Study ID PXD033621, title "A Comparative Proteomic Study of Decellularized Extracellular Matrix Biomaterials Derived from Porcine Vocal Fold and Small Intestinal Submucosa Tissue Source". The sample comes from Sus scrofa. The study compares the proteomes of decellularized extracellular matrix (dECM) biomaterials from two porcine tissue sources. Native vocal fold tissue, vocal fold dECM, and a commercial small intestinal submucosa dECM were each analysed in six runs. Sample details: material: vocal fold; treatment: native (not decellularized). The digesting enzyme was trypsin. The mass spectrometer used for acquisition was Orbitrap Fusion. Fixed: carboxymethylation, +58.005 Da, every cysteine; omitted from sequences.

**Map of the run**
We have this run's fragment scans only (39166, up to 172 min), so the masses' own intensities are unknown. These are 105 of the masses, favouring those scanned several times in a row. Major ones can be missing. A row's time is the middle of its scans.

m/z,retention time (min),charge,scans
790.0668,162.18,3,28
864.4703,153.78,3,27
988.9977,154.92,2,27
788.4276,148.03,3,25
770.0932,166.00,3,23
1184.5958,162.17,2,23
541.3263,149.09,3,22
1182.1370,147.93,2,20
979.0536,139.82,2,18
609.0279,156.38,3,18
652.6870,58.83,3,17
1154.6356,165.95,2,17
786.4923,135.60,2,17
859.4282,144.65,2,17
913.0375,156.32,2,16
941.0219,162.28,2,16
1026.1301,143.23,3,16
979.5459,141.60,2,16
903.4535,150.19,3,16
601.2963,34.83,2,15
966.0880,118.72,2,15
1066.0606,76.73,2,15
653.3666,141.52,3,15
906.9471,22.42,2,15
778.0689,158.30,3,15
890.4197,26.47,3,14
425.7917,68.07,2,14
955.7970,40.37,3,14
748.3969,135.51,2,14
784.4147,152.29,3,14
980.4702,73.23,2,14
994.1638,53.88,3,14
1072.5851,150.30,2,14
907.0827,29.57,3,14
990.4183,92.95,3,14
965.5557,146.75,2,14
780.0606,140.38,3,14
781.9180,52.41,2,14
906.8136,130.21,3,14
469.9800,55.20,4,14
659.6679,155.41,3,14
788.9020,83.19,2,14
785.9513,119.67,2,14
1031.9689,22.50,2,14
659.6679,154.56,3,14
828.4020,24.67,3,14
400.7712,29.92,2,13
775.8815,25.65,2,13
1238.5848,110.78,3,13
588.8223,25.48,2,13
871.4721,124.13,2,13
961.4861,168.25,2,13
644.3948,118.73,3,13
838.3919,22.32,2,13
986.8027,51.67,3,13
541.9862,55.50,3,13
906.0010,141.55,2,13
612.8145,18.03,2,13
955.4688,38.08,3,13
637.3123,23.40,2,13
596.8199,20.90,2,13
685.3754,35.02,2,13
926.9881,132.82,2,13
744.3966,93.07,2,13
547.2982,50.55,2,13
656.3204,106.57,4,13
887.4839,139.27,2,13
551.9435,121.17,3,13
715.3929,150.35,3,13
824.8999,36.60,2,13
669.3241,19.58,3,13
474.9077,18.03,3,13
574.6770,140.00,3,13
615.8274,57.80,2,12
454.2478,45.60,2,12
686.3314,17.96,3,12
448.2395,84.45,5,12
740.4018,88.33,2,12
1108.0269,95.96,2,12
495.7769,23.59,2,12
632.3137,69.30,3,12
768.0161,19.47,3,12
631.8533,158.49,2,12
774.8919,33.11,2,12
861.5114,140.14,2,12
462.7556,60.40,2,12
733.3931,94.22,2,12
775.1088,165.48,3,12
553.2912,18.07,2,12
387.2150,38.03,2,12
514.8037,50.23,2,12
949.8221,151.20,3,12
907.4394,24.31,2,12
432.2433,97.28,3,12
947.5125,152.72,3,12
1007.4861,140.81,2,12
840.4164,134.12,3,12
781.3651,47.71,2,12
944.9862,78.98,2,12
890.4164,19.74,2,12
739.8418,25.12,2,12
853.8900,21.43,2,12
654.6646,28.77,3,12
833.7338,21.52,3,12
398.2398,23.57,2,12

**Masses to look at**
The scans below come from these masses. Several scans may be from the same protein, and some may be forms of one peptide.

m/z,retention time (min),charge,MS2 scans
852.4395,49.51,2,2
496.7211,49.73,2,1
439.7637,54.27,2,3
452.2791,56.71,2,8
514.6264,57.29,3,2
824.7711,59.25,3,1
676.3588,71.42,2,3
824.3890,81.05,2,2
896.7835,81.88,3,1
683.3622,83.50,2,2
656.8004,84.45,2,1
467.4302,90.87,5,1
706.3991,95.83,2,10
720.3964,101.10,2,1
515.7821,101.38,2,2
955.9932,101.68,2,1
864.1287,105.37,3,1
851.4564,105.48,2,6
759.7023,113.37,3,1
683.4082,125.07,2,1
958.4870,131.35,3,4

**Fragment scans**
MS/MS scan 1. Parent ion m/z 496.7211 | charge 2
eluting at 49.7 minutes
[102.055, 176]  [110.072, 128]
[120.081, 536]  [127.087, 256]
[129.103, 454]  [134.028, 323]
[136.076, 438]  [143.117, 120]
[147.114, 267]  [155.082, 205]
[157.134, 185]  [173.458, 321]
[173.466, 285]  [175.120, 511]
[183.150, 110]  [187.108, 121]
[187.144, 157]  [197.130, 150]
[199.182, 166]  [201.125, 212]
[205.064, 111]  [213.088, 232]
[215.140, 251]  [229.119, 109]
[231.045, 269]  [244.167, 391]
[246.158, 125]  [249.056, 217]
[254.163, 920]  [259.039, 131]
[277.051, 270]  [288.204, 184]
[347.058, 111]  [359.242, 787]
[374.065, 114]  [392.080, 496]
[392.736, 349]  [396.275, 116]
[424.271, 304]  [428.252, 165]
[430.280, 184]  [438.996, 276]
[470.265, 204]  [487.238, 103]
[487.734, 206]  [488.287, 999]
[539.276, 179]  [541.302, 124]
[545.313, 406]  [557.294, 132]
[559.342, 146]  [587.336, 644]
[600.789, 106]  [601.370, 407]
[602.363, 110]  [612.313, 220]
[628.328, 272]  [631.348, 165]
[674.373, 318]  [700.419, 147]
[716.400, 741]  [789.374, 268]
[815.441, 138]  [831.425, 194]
Explained peaks: [(175.120, "y1 +R"), (288.204, "y2 +L"), (359.242, "y3 +A"), (488.287, "y4 +E"), (601.370, "y5 +L"), (716.400, "y6 +D"), (831.425, "y7 +D"), (277.051, "b2 +CD"), (392.080, "b3 +D"), (259.039, "b2-H2O"), (374.065, "b3-H2O"), (134.028, "a1"), (249.056, "a2"), (102.055, "E immonium")]
Best candidate: CDDLEALR
Confidence in the match: 99%
Runners-up: none in contention
Protein: Integrin beta-1 (ITGB1, Q9GLP0)

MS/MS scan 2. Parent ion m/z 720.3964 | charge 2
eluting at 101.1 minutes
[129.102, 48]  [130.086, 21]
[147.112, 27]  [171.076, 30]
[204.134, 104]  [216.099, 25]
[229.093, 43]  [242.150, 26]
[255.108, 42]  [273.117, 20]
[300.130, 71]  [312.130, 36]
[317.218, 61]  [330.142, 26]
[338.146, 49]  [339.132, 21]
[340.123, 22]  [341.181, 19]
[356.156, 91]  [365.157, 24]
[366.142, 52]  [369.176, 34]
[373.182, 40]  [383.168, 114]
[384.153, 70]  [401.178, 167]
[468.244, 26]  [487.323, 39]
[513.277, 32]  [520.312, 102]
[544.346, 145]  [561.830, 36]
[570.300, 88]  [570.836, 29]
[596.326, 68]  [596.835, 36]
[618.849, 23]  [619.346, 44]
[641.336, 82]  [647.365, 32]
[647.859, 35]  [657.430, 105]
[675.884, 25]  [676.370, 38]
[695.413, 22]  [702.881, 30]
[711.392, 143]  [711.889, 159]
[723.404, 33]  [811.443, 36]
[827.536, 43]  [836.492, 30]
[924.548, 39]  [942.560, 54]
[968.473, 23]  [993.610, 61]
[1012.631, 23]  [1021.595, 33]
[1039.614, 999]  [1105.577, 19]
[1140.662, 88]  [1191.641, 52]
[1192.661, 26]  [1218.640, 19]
Explained peaks: [(147.112, "y1 +K"), (204.134, "y2 +G"), (317.218, "y3 +L"), (487.323, "y5 +GL"), (544.346, "y6 +G"), (657.430, "y7 +L"), (827.536, "y9 +GL"), (942.560, "y10 +S(+27.99)"), (1039.614, "y11 +P"), (520.312, "y11++"), (1140.662, "y12 +T"), (570.836, "y12++"), (300.130, "b4"), (401.178, "b5 +T"), (129.102, "y1-H2O"), (130.086, "y1-NH3"), (924.548, "y10-H2O"), (1021.595, "y11-H2O"), (561.830, "y12-H2O++"), (618.849, "y13-H2O++"), (619.346, "y13-NH3++"), (647.365, "y14-H2O++"), (647.859, "y14-NH3++"), (676.370, "y15-NH3++"), (383.168, "b5-H2O"), (384.153, "b5-NH3"), (1218.640, "b14-H2O"), (373.182, "a5"), (711.392, "parent-H2O++"), (711.889, "parent-NH3++"), (216.099, "int NT"), (229.093, "int GGN"), (330.142, "int GGNT")]
Best candidate: AGGNTPS(+27.99)GLLGGLLGK
Confidence in the match: 90%
Runners-up: none in contention
Protein: BPI fold-containing family A member 1 (BPIFA1, Q5XW65)

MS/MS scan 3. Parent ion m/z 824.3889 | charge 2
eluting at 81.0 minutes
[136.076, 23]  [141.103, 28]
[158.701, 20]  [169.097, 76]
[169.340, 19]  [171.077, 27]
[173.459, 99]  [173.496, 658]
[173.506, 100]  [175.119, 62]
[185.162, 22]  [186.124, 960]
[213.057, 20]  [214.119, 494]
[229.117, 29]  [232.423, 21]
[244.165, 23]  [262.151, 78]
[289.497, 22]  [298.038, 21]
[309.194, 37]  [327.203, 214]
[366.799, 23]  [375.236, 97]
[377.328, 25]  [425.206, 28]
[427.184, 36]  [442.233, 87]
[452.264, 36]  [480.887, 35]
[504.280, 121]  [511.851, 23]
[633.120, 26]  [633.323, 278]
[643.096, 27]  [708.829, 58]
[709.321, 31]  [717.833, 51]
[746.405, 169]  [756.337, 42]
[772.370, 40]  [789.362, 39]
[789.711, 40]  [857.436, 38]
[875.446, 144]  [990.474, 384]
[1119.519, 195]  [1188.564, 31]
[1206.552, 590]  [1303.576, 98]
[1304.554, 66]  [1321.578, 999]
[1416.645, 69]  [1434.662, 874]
Explained peaks: [(175.119, "y1 +R"), (262.151, "y2 +S"), (375.236, "y3 +L"), (504.280, "y4 +E"), (633.323, "y5 +E"), (746.405, "y6 +I"), (875.446, "y7 +E"), (990.474, "y8 +D"), (1119.519, "y9 +E"), (1206.552, "y10 +S"), (1321.578, "y11 +D"), (1434.662, "y12 +L"), (717.833, "y12++"), (214.119, "b2 +NV"), (327.203, "b3 +L"), (442.233, "b4 +D"), (857.436, "y7-H2O"), (1303.576, "y11-H2O"), (1304.554, "y11-NH3"), (1416.645, "y12-H2O"), (708.829, "y12-H2O++"), (709.321, "y12-NH3++"), (309.194, "b3-H2O"), (425.206, "b4-NH3"), (186.124, "a2"), (229.117, "int LD")]
Best candidate: NVLDSEDEIEELSR
Confidence in the match: 99%
Runners-up: none in contention
Protein: Chitinase domain-containing protein 1 (A0A8D0ZNY9)

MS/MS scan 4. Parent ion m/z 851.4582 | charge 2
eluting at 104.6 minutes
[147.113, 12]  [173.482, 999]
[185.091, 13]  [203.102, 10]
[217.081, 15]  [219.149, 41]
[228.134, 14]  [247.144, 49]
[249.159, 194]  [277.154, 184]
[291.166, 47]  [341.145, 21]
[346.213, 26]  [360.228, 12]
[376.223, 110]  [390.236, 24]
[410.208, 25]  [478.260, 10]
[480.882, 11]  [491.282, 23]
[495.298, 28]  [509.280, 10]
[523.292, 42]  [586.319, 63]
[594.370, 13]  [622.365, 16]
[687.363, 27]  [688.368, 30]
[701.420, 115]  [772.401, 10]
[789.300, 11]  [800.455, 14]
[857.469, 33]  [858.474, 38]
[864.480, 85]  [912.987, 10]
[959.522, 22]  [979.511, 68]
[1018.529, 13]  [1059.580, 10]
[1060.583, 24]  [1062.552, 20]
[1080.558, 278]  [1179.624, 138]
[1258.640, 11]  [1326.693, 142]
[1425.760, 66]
Explained peaks: [(147.113, "y1 +K"), (291.166, "y3 +SG"), (390.236, "y4 +V"), (491.282, "y5 +T"), (701.420, "y7 +PL"), (864.480, "y8 +Y"), (979.511, "y9 +D"), (1080.558, "y10 +T"), (1179.624, "y11 +V"), (1326.693, "y12 +F"), (1425.760, "y13 +V"), (277.154, "b2 +YI"), (376.223, "b3 +V"), (523.292, "b4 +F"), (622.365, "b5 +V"), (1062.552, "y10-H2O"), (249.159, "a2"), (495.298, "a4"), (217.081, "int TD"), (219.149, "int VF-CO"), (247.144, "int VF"), (346.213, "int VFV"), (360.228, "int IVF")]
Best candidate: YIVFVTDYPLTVSGK
Confidence in the match: 99%
Runners-up: none in contention
Protein: Medium-chain acyl-CoA ligase ACSF2, mitochondrial (ACSF2, A0A8D1GYE4)

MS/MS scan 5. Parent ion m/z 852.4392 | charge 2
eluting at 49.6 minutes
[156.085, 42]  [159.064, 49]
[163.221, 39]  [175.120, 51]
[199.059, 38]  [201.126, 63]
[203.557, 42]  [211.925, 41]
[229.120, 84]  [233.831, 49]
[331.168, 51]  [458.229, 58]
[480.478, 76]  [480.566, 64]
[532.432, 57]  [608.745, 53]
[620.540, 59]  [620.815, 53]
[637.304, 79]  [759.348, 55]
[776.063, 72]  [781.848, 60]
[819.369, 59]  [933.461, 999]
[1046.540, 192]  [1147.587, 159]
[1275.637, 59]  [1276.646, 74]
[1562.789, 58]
Explained peaks: [(175.120, "y1 +R"), (637.304, "y5"), (933.461, "y8 +PQA"), (1046.540, "y9 +L"), (1147.587, "y10 +T"), (1275.637, "y11 +Q"), (229.120, "b2 +VE"), (819.369, "y7-NH3"), (201.126, "a2"), (458.229, "int EVTQ"), (1276.646, "y11 isotope")]
Best candidate: VEVTQTLPQAAYNNR
Confidence in the match: 99%
Runners-up: none in contention
Protein: Olfactomedin 4 (A0A8D1XEM5)

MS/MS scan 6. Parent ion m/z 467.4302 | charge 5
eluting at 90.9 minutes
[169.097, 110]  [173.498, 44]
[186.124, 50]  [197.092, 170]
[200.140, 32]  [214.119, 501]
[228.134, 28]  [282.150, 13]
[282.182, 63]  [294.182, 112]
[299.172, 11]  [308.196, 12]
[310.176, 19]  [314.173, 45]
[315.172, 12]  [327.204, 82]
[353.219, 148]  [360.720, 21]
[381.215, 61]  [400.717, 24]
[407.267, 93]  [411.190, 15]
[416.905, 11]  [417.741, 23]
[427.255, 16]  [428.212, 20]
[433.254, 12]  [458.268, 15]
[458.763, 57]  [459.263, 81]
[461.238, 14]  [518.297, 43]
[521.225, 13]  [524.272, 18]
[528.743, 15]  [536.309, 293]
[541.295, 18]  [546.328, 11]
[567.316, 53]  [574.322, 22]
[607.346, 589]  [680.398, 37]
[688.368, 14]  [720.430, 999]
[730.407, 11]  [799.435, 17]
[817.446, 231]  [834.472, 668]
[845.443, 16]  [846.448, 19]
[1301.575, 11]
Explained peaks: [(169.097, "b2 +AP"), (282.182, "b3 +L"), (607.346, "b6 +DIP"), (720.430, "b7 +I"), (308.196, "int PIP")]
Best candidate: APLDIPIPDPPPKDDEMETDK
Confidence in the match: 60%
Runners-up: none in contention
Protein: Proteasome activator complex subunit 2 (PSME2, Q863Z0), if the peptide is right
Probable co-eluting peptide: VNLAELFK, charge 2, m/z 467.27; its peaks: b2 214.119, y2 294.182, b3 327.204, y3 407.267, y4 536.309, y7 834.472

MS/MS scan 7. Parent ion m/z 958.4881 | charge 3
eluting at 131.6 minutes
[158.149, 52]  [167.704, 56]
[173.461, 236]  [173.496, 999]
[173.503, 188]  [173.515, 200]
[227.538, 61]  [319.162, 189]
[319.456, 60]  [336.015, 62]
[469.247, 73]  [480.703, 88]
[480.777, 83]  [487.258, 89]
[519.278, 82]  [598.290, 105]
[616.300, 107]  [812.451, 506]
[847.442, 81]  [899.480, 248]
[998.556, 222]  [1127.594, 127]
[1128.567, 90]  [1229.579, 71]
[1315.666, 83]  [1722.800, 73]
Explained peaks: [(319.162, "y3 +N(+0.98)GK"), (519.278, "y5 +TV"), (812.451, "y8 +PPV"), (899.480, "y9 +S"), (998.556, "y10 +V"), (1127.594, "y11 +E"), (487.258, "b4"), (616.300, "b5 +E"), (1315.666, "b12"), (469.247, "b4-H2O"), (598.290, "b5-H2O")]
Best candidate: EPLFEPVTSLDSFGNLEVSPPVTVN(+0.98)GK
Confidence in the match: 85%
Runners-up: none in contention
Protein: Protein-arginine deiminase (A0A4X1W7G6)

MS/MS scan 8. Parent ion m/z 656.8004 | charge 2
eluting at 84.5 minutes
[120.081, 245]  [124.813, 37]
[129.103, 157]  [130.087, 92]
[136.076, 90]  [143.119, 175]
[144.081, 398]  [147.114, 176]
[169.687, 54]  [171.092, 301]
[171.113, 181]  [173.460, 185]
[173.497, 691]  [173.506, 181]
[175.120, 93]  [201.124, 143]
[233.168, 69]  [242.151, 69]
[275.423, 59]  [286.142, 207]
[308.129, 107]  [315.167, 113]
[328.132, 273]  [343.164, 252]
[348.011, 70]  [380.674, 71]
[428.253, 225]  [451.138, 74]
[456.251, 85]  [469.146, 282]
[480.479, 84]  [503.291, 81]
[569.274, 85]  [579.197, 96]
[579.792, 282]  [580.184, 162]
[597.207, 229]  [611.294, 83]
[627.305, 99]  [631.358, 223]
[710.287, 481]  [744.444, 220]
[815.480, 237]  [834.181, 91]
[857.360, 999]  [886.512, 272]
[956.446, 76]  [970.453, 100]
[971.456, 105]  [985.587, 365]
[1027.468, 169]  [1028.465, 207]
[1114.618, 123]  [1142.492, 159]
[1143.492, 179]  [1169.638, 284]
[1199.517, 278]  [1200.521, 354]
Explained peaks: [(147.114, "y1 +K"), (308.129, "y2 +C"), (469.146, "y3 +C"), (597.207, "y4 +Q"), (710.287, "y5 +L"), (857.360, "y6 +F"), (970.453, "y7 +L"), (1027.468, "y8 +G"), (1142.492, "y9 +D"), (1199.517, "y10 +G"), (171.113, "b2 +LG"), (286.142, "b3 +D"), (343.164, "b4 +G"), (456.251, "b5 +L"), (129.103, "y1-H2O"), (130.087, "y1-NH3"), (451.138, "y3-H2O"), (579.197, "y4-H2O"), (580.184, "y4-NH3"), (143.119, "a2"), (315.167, "a4"), (428.253, "a5"), (120.081, "F immonium"), (971.456, "y7 isotope"), (1028.465, "y8 isotope"), (1143.492, "y9 isotope"), (1200.521, "y10 isotope")]
Best candidate: LGDGLFLQCCK
Confidence in the match: 99%
Runners-up: none in contention
Protein: Isocitric dehydrogenase subunit gamma (A0A8D0V275)

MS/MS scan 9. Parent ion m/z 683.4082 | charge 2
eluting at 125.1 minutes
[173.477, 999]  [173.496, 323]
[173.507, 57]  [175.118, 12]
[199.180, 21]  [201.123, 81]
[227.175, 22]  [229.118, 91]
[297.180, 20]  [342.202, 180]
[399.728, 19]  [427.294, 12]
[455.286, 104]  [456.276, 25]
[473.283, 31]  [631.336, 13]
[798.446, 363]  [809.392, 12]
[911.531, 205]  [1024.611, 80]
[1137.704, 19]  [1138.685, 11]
Explained peaks: [(175.118, "y1 +R"), (473.283, "y4 +LAN"), (798.446, "y7 +PLD"), (399.728, "y7++"), (911.531, "y8 +L"), (1024.611, "y9 +I"), (1137.704, "y10 +L"), (229.118, "b2 +DI"), (342.202, "b3 +L"), (455.286, "b4 +I"), (201.123, "a2"), (427.294, "a4"), (199.180, "int IL-CO"), (227.175, "int IL")]
Best candidate: DILILPLDLANR
Confidence in the match: 99%
Runners-up: none in contention
Protein: Dehydrogenase/reductase 7 (DHRS7, A0A4X1W7G7)

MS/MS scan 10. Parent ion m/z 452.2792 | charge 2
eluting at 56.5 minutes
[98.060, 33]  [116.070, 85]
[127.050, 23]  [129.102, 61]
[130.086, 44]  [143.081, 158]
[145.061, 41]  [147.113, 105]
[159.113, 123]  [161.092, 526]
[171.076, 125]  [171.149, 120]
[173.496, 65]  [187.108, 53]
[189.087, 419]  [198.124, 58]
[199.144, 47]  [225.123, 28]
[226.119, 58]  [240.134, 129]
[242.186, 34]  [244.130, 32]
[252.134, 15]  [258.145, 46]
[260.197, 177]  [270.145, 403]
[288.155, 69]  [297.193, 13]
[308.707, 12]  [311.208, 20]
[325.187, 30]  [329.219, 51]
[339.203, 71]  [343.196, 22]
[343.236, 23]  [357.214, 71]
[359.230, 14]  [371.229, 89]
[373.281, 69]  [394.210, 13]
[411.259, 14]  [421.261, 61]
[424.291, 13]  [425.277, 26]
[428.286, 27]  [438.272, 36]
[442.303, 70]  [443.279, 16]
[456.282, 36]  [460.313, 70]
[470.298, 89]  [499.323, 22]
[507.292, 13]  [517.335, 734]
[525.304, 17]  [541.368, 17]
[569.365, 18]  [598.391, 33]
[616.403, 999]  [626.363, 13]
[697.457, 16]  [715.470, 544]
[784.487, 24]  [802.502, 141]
Explained peaks: [(147.113, "y1 +K"), (260.197, "y2 +L"), (373.281, "y3 +L"), (460.313, "y4 +S"), (517.335, "y5 +G"), (616.403, "y6 +V"), (308.707, "y6++"), (715.470, "y7 +V"), (802.502, "y8 +S"), (189.087, "b2 +TS"), (288.155, "b3 +V"), (129.102, "y1-H2O"), (130.086, "y1-NH3"), (242.186, "y2-H2O"), (442.303, "y4-H2O"), (499.323, "y5-H2O"), (598.391, "y6-H2O"), (697.457, "y7-H2O"), (784.487, "y8-H2O"), (171.076, "b2-H2O"), (270.145, "b3-H2O"), (161.092, "a2"), (127.050, "int GS-H2O"), (145.061, "int GS"), (159.113, "int SV-CO"), (171.149, "int VV-CO"), (187.108, "int SV"), (199.144, "int VV"), (226.119, "int VGS-H2O"), (240.134, "int GSL-H2O"), (244.130, "int VGS"), (258.145, "int GSL"), (343.196, "int SVVG"), (357.214, "int VGSL"), (371.229, "int GSLL")]
Best candidate: TSVVGSLLK
Confidence in the match: 99%
Runners-up: none in contention
Protein: BPI fold-containing family A member 1 (BPIFA1, Q5XW65)

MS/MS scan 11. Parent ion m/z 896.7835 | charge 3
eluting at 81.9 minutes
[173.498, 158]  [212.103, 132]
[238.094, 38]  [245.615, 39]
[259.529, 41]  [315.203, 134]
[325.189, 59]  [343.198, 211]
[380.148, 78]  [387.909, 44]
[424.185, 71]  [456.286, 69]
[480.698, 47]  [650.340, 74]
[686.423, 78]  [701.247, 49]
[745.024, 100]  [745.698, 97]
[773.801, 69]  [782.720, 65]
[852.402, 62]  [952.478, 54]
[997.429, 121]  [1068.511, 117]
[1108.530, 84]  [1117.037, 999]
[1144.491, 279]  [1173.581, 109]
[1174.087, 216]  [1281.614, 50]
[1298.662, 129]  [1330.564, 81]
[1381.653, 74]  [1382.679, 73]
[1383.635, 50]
Explained peaks: [(952.478, "y8"), (1381.653, "y12"), (1068.511, "y20++"), (1117.037, "y21++ +P"), (1173.581, "y22++ +L"), (343.198, "b4"), (456.286, "b5 +L"), (1108.530, "y21-NH3++"), (212.103, "b3-H2O"), (325.189, "b4-H2O"), (315.203, "a4"), (424.185, "int PGGPD"), (1174.087, "y22++ isotope")]
Best candidate: ASAILPGGPDSEIVSNEVFQESGEKK
Confidence in the match: 60%
Runners-up: none in contention
Protein: Niban 1/2/3 domain-containing protein (A0A8D0MTK6), if the peptide is right

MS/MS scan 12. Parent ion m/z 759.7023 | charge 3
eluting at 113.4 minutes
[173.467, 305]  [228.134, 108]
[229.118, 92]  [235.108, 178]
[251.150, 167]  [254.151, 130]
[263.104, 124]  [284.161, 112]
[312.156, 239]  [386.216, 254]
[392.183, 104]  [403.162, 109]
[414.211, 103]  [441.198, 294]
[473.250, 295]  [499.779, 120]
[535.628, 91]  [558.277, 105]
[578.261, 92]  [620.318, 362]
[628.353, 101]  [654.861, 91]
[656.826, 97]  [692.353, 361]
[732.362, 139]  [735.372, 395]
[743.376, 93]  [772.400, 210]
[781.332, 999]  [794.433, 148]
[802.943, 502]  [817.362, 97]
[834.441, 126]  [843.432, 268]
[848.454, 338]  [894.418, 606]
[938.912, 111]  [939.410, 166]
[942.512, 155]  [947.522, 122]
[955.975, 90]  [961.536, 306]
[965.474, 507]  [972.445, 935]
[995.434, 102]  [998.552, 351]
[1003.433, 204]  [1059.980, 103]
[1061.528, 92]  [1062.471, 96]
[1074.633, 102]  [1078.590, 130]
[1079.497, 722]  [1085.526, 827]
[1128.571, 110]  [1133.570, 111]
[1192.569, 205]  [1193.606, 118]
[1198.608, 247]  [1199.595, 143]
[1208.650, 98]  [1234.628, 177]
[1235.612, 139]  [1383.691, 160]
Explained peaks: [(386.216, "y3 +PNR"), (473.250, "y4 +S"), (620.318, "y5 +F"), (781.332, "y6 +C"), (894.418, "y7 +L"), (1079.497, "y9 +NA"), (1192.569, "y10 +I"), (251.150, "b2 +HL"), (414.211, "b3 +Y"), (628.353, "b5 +TL"), (743.376, "b6 +D"), (972.445, "b9 +GGD"), (1085.526, "b10 +I"), (1198.608, "b11 +I"), (656.826, "b12++ +N"), (1383.691, "b13 +A"), (692.353, "b13++"), (1062.471, "y9-NH3"), (1061.528, "y19-H2O++"), (228.134, "int IN"), (229.118, "int LD"), (235.108, "int FS")]
Best candidate: HLYTLDGGDIINALCFSPNR
Confidence in the match: 99%
Runners-up: none in contention
Protein: Small ribosomal subunit protein RACK1 (RACK1, P63246)

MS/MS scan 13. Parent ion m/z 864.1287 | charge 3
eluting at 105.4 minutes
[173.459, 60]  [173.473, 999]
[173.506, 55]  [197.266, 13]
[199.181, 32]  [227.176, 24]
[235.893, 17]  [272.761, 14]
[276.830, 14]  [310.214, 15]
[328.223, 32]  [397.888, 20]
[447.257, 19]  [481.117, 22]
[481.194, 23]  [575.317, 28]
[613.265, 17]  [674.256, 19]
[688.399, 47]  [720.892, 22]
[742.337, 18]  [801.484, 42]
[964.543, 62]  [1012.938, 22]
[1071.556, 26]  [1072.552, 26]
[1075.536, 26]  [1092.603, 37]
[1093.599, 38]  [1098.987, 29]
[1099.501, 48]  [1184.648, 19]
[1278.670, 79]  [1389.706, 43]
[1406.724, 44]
Explained peaks: [(447.257, "y4"), (575.317, "y5 +Q"), (688.399, "y6 +L"), (801.484, "y7 +L"), (964.543, "y8 +Y"), (1092.603, "y9 +Q"), (1278.670, "y11 +N(+0.98)A"), (1406.724, "y12 +Q"), (1075.536, "y19++"), (227.176, "b2 +II"), (328.223, "b3 +T"), (1071.556, "b10"), (1184.648, "b11 +I"), (1389.706, "y12-NH3"), (310.214, "b3-H2O"), (199.181, "a2"), (1072.552, "b10 isotope"), (1093.599, "y9 isotope")]
Best candidate: IITITGTQDQIQN(+0.98)AQYLLQNSVK
Confidence in the match: 95%
Runners-up: none in contention
Protein: Heterogeneous nuclear ribonucleoprotein K (HNRNPK, A0A8D0RY22)

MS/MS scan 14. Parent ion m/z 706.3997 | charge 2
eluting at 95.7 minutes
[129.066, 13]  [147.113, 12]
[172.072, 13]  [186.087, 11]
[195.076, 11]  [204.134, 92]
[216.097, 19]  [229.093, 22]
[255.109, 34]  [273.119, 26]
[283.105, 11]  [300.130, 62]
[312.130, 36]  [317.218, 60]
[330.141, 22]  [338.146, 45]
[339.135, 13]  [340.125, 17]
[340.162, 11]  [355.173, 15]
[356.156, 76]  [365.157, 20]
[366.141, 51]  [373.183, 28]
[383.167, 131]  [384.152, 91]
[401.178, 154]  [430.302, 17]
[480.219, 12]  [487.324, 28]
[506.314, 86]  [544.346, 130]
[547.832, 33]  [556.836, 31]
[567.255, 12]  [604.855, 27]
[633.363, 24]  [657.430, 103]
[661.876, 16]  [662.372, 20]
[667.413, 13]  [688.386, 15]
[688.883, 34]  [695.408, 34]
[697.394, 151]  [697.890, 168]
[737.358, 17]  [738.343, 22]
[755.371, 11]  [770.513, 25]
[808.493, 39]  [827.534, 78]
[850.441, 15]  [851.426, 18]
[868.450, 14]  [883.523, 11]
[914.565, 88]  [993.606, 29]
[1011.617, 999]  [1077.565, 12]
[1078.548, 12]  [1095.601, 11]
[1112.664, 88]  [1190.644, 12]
Relative to scan 2, this peptide measures about 27.99 Da lighter. The peaks in common include that scan's b5, y1, y2, y3, y5, y6, y7 and y9. Moved by the same mass, divided by the ion's charge: that scan's y10 to 914.565, y11 to 1011.617, y11++ to 506.314, y12 to 1112.664, y12++ to 556.836.
Explained peaks: [(147.113, "y1 +K"), (204.134, "y2 +G"), (317.218, "y3 +L"), (430.302, "y4 +L"), (487.324, "y5 +G"), (544.346, "y6 +G"), (657.430, "y7 +L"), (770.513, "y8 +L"), (827.534, "y9 +G"), (914.565, "y10 +S"), (1011.617, "y11 +P"), (506.314, "y11++"), (1112.664, "y12 +T"), (556.836, "y12++"), (129.066, "b2 +AG"), (186.087, "b3 +G"), (300.130, "b4 +N"), (401.178, "b5 +T"), (755.371, "b9"), (868.450, "b10 +L"), (993.606, "y11-H2O"), (547.832, "y12-H2O++"), (604.855, "y13-H2O++"), (633.363, "y14-H2O++"), (661.876, "y15-H2O++"), (662.372, "y15-NH3++"), (283.105, "b4-NH3"), (383.167, "b5-H2O"), (384.152, "b5-NH3"), (480.219, "b6-H2O"), (567.255, "b7-H2O"), (737.358, "b9-H2O"), (738.343, "b9-NH3"), (850.441, "b10-H2O"), (851.426, "b10-NH3"), (1077.565, "b13-H2O"), (1078.548, "b13-NH3"), (1190.644, "b14-H2O"), (373.183, "a5"), (697.394, "parent-H2O++"), (697.890, "parent-NH3++"), (172.072, "int GN"), (216.097, "int NT"), (229.093, "int GGN"), (255.109, "int GNT-H2O"), (273.119, "int GNT"), (330.141, "int GGNT")]
Best candidate: AGGNTPSGLLGGLLGK
Confidence in the match: 99%
Runners-up: none in contention
Protein: BPI fold-containing family A member 1 (BPIFA1, Q5XW65)

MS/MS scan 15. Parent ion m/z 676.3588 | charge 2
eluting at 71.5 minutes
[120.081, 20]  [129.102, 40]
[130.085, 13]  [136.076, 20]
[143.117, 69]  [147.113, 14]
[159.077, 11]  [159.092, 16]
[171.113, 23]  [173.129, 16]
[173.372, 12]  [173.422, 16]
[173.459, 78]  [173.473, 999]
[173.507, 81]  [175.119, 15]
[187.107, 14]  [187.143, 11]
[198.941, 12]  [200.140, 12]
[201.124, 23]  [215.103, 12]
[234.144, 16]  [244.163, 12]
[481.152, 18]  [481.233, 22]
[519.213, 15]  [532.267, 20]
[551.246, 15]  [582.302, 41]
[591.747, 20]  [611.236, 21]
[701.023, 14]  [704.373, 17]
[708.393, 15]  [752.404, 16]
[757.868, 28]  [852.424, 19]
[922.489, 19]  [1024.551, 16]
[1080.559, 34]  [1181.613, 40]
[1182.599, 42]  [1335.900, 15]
Explained peaks: [(147.113, "y1 +K"), (234.144, "y2 +S"), (708.393, "y6"), (922.489, "y8 +DV"), (1080.559, "y10 +GT"), (1181.613, "y11 +T"), (171.113, "b2 +AV"), (129.102, "y1-H2O"), (130.085, "y1-NH3"), (532.267, "y10-NH3++"), (582.302, "y11-H2O++"), (143.117, "a2"), (244.163, "a3"), (120.081, "F immonium")]
Best candidate: AVTGTDVDIVFSK
Confidence in the match: 99%
Runners-up: none in contention
Protein: Tubulin polymerization-promoting protein family member 3 (TPPP3, A0A8D0TL84)

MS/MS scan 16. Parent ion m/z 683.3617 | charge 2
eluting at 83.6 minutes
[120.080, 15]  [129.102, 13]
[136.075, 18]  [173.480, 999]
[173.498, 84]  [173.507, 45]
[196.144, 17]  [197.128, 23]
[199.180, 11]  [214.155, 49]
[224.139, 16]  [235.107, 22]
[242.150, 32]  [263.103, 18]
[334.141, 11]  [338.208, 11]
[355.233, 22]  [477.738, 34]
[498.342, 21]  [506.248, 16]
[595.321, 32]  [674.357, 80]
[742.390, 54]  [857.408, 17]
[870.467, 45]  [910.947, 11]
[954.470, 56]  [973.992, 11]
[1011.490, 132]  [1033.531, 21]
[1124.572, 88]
Explained peaks: [(595.321, "y5"), (742.390, "y6 +F"), (857.408, "y7 +D"), (954.470, "y8 +P"), (477.738, "y8++"), (1011.490, "y9 +G"), (506.248, "y9++"), (1124.572, "y10 +L"), (242.150, "b2 +QL"), (355.233, "b3 +L"), (224.139, "b2-H2O"), (338.208, "b3-NH3"), (214.155, "a2"), (674.357, "parent-H2O++"), (120.080, "F immonium"), (136.075, "Y immonium")]
Best candidate: QLLGPDFGYVTR
Confidence in the match: 99%
Runners-up: none in contention
Protein: Protein-arginine deiminase (A0A4X1W7G6)

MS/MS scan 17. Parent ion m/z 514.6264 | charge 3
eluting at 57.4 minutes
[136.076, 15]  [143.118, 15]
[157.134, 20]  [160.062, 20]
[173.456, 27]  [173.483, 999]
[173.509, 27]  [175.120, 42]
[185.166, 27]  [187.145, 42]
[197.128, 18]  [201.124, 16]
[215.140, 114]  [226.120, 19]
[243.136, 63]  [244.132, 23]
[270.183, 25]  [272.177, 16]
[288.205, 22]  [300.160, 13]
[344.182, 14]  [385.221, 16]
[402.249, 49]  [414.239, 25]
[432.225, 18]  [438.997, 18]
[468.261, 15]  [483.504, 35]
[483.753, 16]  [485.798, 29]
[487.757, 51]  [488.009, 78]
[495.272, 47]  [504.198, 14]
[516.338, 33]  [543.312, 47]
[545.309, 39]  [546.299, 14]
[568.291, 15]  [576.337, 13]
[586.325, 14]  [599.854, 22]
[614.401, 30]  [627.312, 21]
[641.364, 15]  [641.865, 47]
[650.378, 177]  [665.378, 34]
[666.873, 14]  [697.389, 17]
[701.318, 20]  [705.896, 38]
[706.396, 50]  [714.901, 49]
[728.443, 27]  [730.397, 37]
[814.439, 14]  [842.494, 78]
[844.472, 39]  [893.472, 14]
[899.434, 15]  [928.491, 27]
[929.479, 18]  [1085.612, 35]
Explained peaks: [(175.120, "y1 +R"), (288.205, "y2 +I"), (402.249, "y3 +N"), (614.401, "y5 +VL"), (728.443, "y6 +N"), (842.494, "y7 +N"), (485.798, "y8++ +K"), (1085.612, "y9 +D"), (543.312, "y9++"), (599.854, "y10++ +L"), (650.378, "y11++ +T"), (714.901, "y12++ +E"), (243.136, "b2 +LE"), (344.182, "b3 +T"), (814.439, "b7"), (928.491, "b8 +N"), (385.221, "y3-NH3"), (641.865, "y11-NH3++"), (705.896, "y12-H2O++"), (215.140, "a2"), (706.396, "y12-H2O++ isotope")]
Best candidate: LETLDKNNVLNIR
Confidence in the match: 99%
Runners-up: none in contention
Protein: Olfactomedin 4 (A0A8D1XEM5)

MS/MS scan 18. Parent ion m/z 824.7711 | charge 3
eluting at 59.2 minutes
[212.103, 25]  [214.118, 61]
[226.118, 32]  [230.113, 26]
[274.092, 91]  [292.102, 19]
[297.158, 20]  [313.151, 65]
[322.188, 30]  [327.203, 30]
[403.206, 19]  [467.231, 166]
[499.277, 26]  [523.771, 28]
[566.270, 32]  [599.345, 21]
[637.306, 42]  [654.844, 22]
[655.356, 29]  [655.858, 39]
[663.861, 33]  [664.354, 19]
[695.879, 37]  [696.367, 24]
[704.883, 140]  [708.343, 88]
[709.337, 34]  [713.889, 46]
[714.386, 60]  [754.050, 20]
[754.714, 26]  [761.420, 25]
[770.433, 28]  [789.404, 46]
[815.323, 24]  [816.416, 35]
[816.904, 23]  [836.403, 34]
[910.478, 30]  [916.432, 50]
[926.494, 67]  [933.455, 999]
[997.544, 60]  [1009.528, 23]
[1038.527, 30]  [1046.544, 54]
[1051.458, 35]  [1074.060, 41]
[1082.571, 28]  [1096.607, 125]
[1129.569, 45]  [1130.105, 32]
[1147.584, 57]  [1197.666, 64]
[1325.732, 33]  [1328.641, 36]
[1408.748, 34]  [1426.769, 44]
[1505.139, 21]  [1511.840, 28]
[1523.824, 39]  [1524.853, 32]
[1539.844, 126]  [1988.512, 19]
Relative to scan 5, the neutral mass is about 768.43 Da heavier. Recurring here: scan 5's y5, y8, y9 and y10. Moved by the same mass: scan 5's b2 to 997.544 (b9 here).
Explained peaks: [(403.206, "y3 +NNR"), (566.270, "y4 +Y"), (637.306, "y5 +A"), (708.343, "y6 +A"), (836.403, "y7 +Q"), (933.455, "y8 +P"), (467.231, "y8++"), (1046.544, "y9 +L"), (523.771, "y9++"), (1147.584, "y10 +T"), (1130.105, "y20++"), (214.118, "b2 +VN"), (327.203, "b3 +L"), (997.544, "b9"), (499.277, "b9++"), (1096.607, "b10 +V"), (1197.666, "b11 +T"), (1325.732, "b12 +Q"), (1426.769, "b13 +T"), (713.889, "b13++"), (1539.844, "b14 +L"), (770.433, "b14++"), (916.432, "y8-NH3"), (1129.569, "y10-H2O"), (654.844, "b12-NH3++"), (1408.748, "b13-H2O"), (704.883, "b13-H2O++"), (761.420, "b14-H2O++"), (212.103, "int TQ-H2O"), (226.118, "int PQ"), (230.113, "int TQ"), (297.158, "int PQA"), (714.386, "b13++ isotope")]
Best candidate: VNLATNRVEVTQTLPQAAYNNR
Confidence in the match: 99%
Runners-up: none in contention
Protein: Olfactomedin 4 (A0A8D1XEM5)

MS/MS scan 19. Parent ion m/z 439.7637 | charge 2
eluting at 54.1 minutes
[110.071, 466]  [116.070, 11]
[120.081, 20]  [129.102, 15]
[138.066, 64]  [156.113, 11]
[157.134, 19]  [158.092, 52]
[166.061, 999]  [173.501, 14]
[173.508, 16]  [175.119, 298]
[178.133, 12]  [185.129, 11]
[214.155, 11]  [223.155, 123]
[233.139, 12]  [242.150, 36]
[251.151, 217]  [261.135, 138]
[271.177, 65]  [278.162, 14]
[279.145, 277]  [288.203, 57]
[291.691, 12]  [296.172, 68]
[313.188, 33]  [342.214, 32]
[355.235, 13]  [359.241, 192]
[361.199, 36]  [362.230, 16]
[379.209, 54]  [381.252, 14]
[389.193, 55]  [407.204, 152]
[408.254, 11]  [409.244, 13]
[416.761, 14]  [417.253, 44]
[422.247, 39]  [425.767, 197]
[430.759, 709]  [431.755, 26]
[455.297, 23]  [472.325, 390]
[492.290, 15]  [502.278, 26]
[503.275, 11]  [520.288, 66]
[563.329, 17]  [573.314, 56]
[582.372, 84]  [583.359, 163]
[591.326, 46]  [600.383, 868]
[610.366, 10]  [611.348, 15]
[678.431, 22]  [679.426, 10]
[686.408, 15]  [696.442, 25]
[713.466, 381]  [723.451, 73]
Explained peaks: nothing assigned
Best candidate: none found

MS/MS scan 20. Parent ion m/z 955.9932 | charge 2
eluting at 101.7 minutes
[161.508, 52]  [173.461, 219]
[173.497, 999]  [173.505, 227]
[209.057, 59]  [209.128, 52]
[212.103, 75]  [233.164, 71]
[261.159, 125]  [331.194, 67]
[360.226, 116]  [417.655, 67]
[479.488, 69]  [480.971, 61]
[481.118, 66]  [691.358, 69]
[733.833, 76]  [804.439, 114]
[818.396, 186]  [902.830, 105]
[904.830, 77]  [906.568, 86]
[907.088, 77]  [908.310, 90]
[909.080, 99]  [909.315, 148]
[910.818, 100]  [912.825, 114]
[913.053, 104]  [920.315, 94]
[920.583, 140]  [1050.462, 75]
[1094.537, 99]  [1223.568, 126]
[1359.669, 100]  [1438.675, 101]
Explained peaks: [(1094.537, "y10"), (1223.568, "y11 +E"), (1438.675, "y13 +SQ"), (261.159, "b2 +FI"), (360.226, "b3 +V"), (233.164, "a2")]
Best candidate: FIVLSQEGSLCSISIEK
Confidence in the match: 90%
Runners-up: none in contention
Protein: Myosin light chain kinase, smooth muscle (A0A8D1CAG3)

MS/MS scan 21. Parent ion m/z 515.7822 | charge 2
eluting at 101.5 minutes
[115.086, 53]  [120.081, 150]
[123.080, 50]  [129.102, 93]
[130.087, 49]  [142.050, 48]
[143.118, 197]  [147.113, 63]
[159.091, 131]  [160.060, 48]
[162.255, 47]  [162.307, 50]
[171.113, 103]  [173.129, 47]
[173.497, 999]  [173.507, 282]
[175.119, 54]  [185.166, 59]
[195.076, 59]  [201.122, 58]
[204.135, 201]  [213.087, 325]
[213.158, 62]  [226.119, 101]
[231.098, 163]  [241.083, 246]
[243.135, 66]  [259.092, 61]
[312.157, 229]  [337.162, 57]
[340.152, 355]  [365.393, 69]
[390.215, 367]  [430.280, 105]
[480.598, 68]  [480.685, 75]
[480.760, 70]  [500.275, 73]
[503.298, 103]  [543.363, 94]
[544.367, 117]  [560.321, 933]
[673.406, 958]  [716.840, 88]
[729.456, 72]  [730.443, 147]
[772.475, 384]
Explained peaks: nothing assigned
Best candidate: unknown

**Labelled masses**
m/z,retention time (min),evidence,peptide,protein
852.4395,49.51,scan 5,VEVTQTLPQAAYNNR,Olfactomedin 4 (A0A8D1XEM5)
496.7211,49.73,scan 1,CDDLEALR,ITGB1
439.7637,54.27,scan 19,unknown,-
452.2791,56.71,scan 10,TSVVGSLLK,BPIFA1
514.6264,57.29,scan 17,LETLDKNNVLNIR,Olfactomedin 4 (A0A8D1XEM5)
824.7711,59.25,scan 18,VNLATNRVEVTQTLPQAAYNNR,Olfactomedin 4 (A0A8D1XEM5)
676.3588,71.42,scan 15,AVTGTDVDIVFSK,TPPP3
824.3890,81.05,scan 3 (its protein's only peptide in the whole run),NVLDSEDEIEELSR,Chitinase domain-containing protein 1 (A0A8D0ZNY9) (rests on one peptide)
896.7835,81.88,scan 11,ASAILPGGPDSEIVSNEVFQESGEKK (uncertain),"Niban 1/2/3 domain-containing protein (A0A8D0MTK6), if the peptide is right"
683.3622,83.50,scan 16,QLLGPDFGYVTR,Protein-arginine deiminase (A0A4X1W7G6)
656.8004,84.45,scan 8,LGDGLFLQCCK,Isocitric dehydrogenase subunit gamma (A0A8D0V275)
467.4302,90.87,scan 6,APLDIPIPDPPPKDDEMETDK (uncertain),"PSME2, if the peptide is right"
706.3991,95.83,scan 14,AGGNTPSGLLGGLLGK,BPIFA1
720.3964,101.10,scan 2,AGGNTPS(+27.99)GLLGGLLGK,BPIFA1
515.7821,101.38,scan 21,unknown,-
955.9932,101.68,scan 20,FIVLSQEGSLCSISIEK,"Myosin light chain kinase, smooth muscle (A0A8D1CAG3)"
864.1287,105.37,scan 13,IITITGTQDQIQN(+0.98)AQYLLQNSVK,HNRNPK
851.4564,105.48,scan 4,YIVFVTDYPLTVSGK,ACSF2
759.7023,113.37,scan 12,HLYTLDGGDIINALCFSPNR,RACK1
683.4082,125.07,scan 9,DILILPLDLANR,DHRS7
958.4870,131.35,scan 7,EPLFEPVTSLDSFGNLEVSPPVTVN(+0.98)GK,Protein-arginine deiminase (A0A4X1W7G6)

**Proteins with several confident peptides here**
- Scans 2, 10 and 14: 2 peptides of BPI fold-containing family A member 1 (BPIFA1, Q5XW65). These scans cover residues 73-88 and 137-145 of its 249 residues.
- Scans 5, 17 and 18: 3 peptides of Olfactomedin 4 (A0A8D1XEM5). These scans cover residues 182-194 and 331-352 of its 488 residues.
- Scans 7 and 16: 2 peptides of Protein-arginine deiminase (A0A4X1W7G6). These scans cover residues 407-445 of its 688 residues.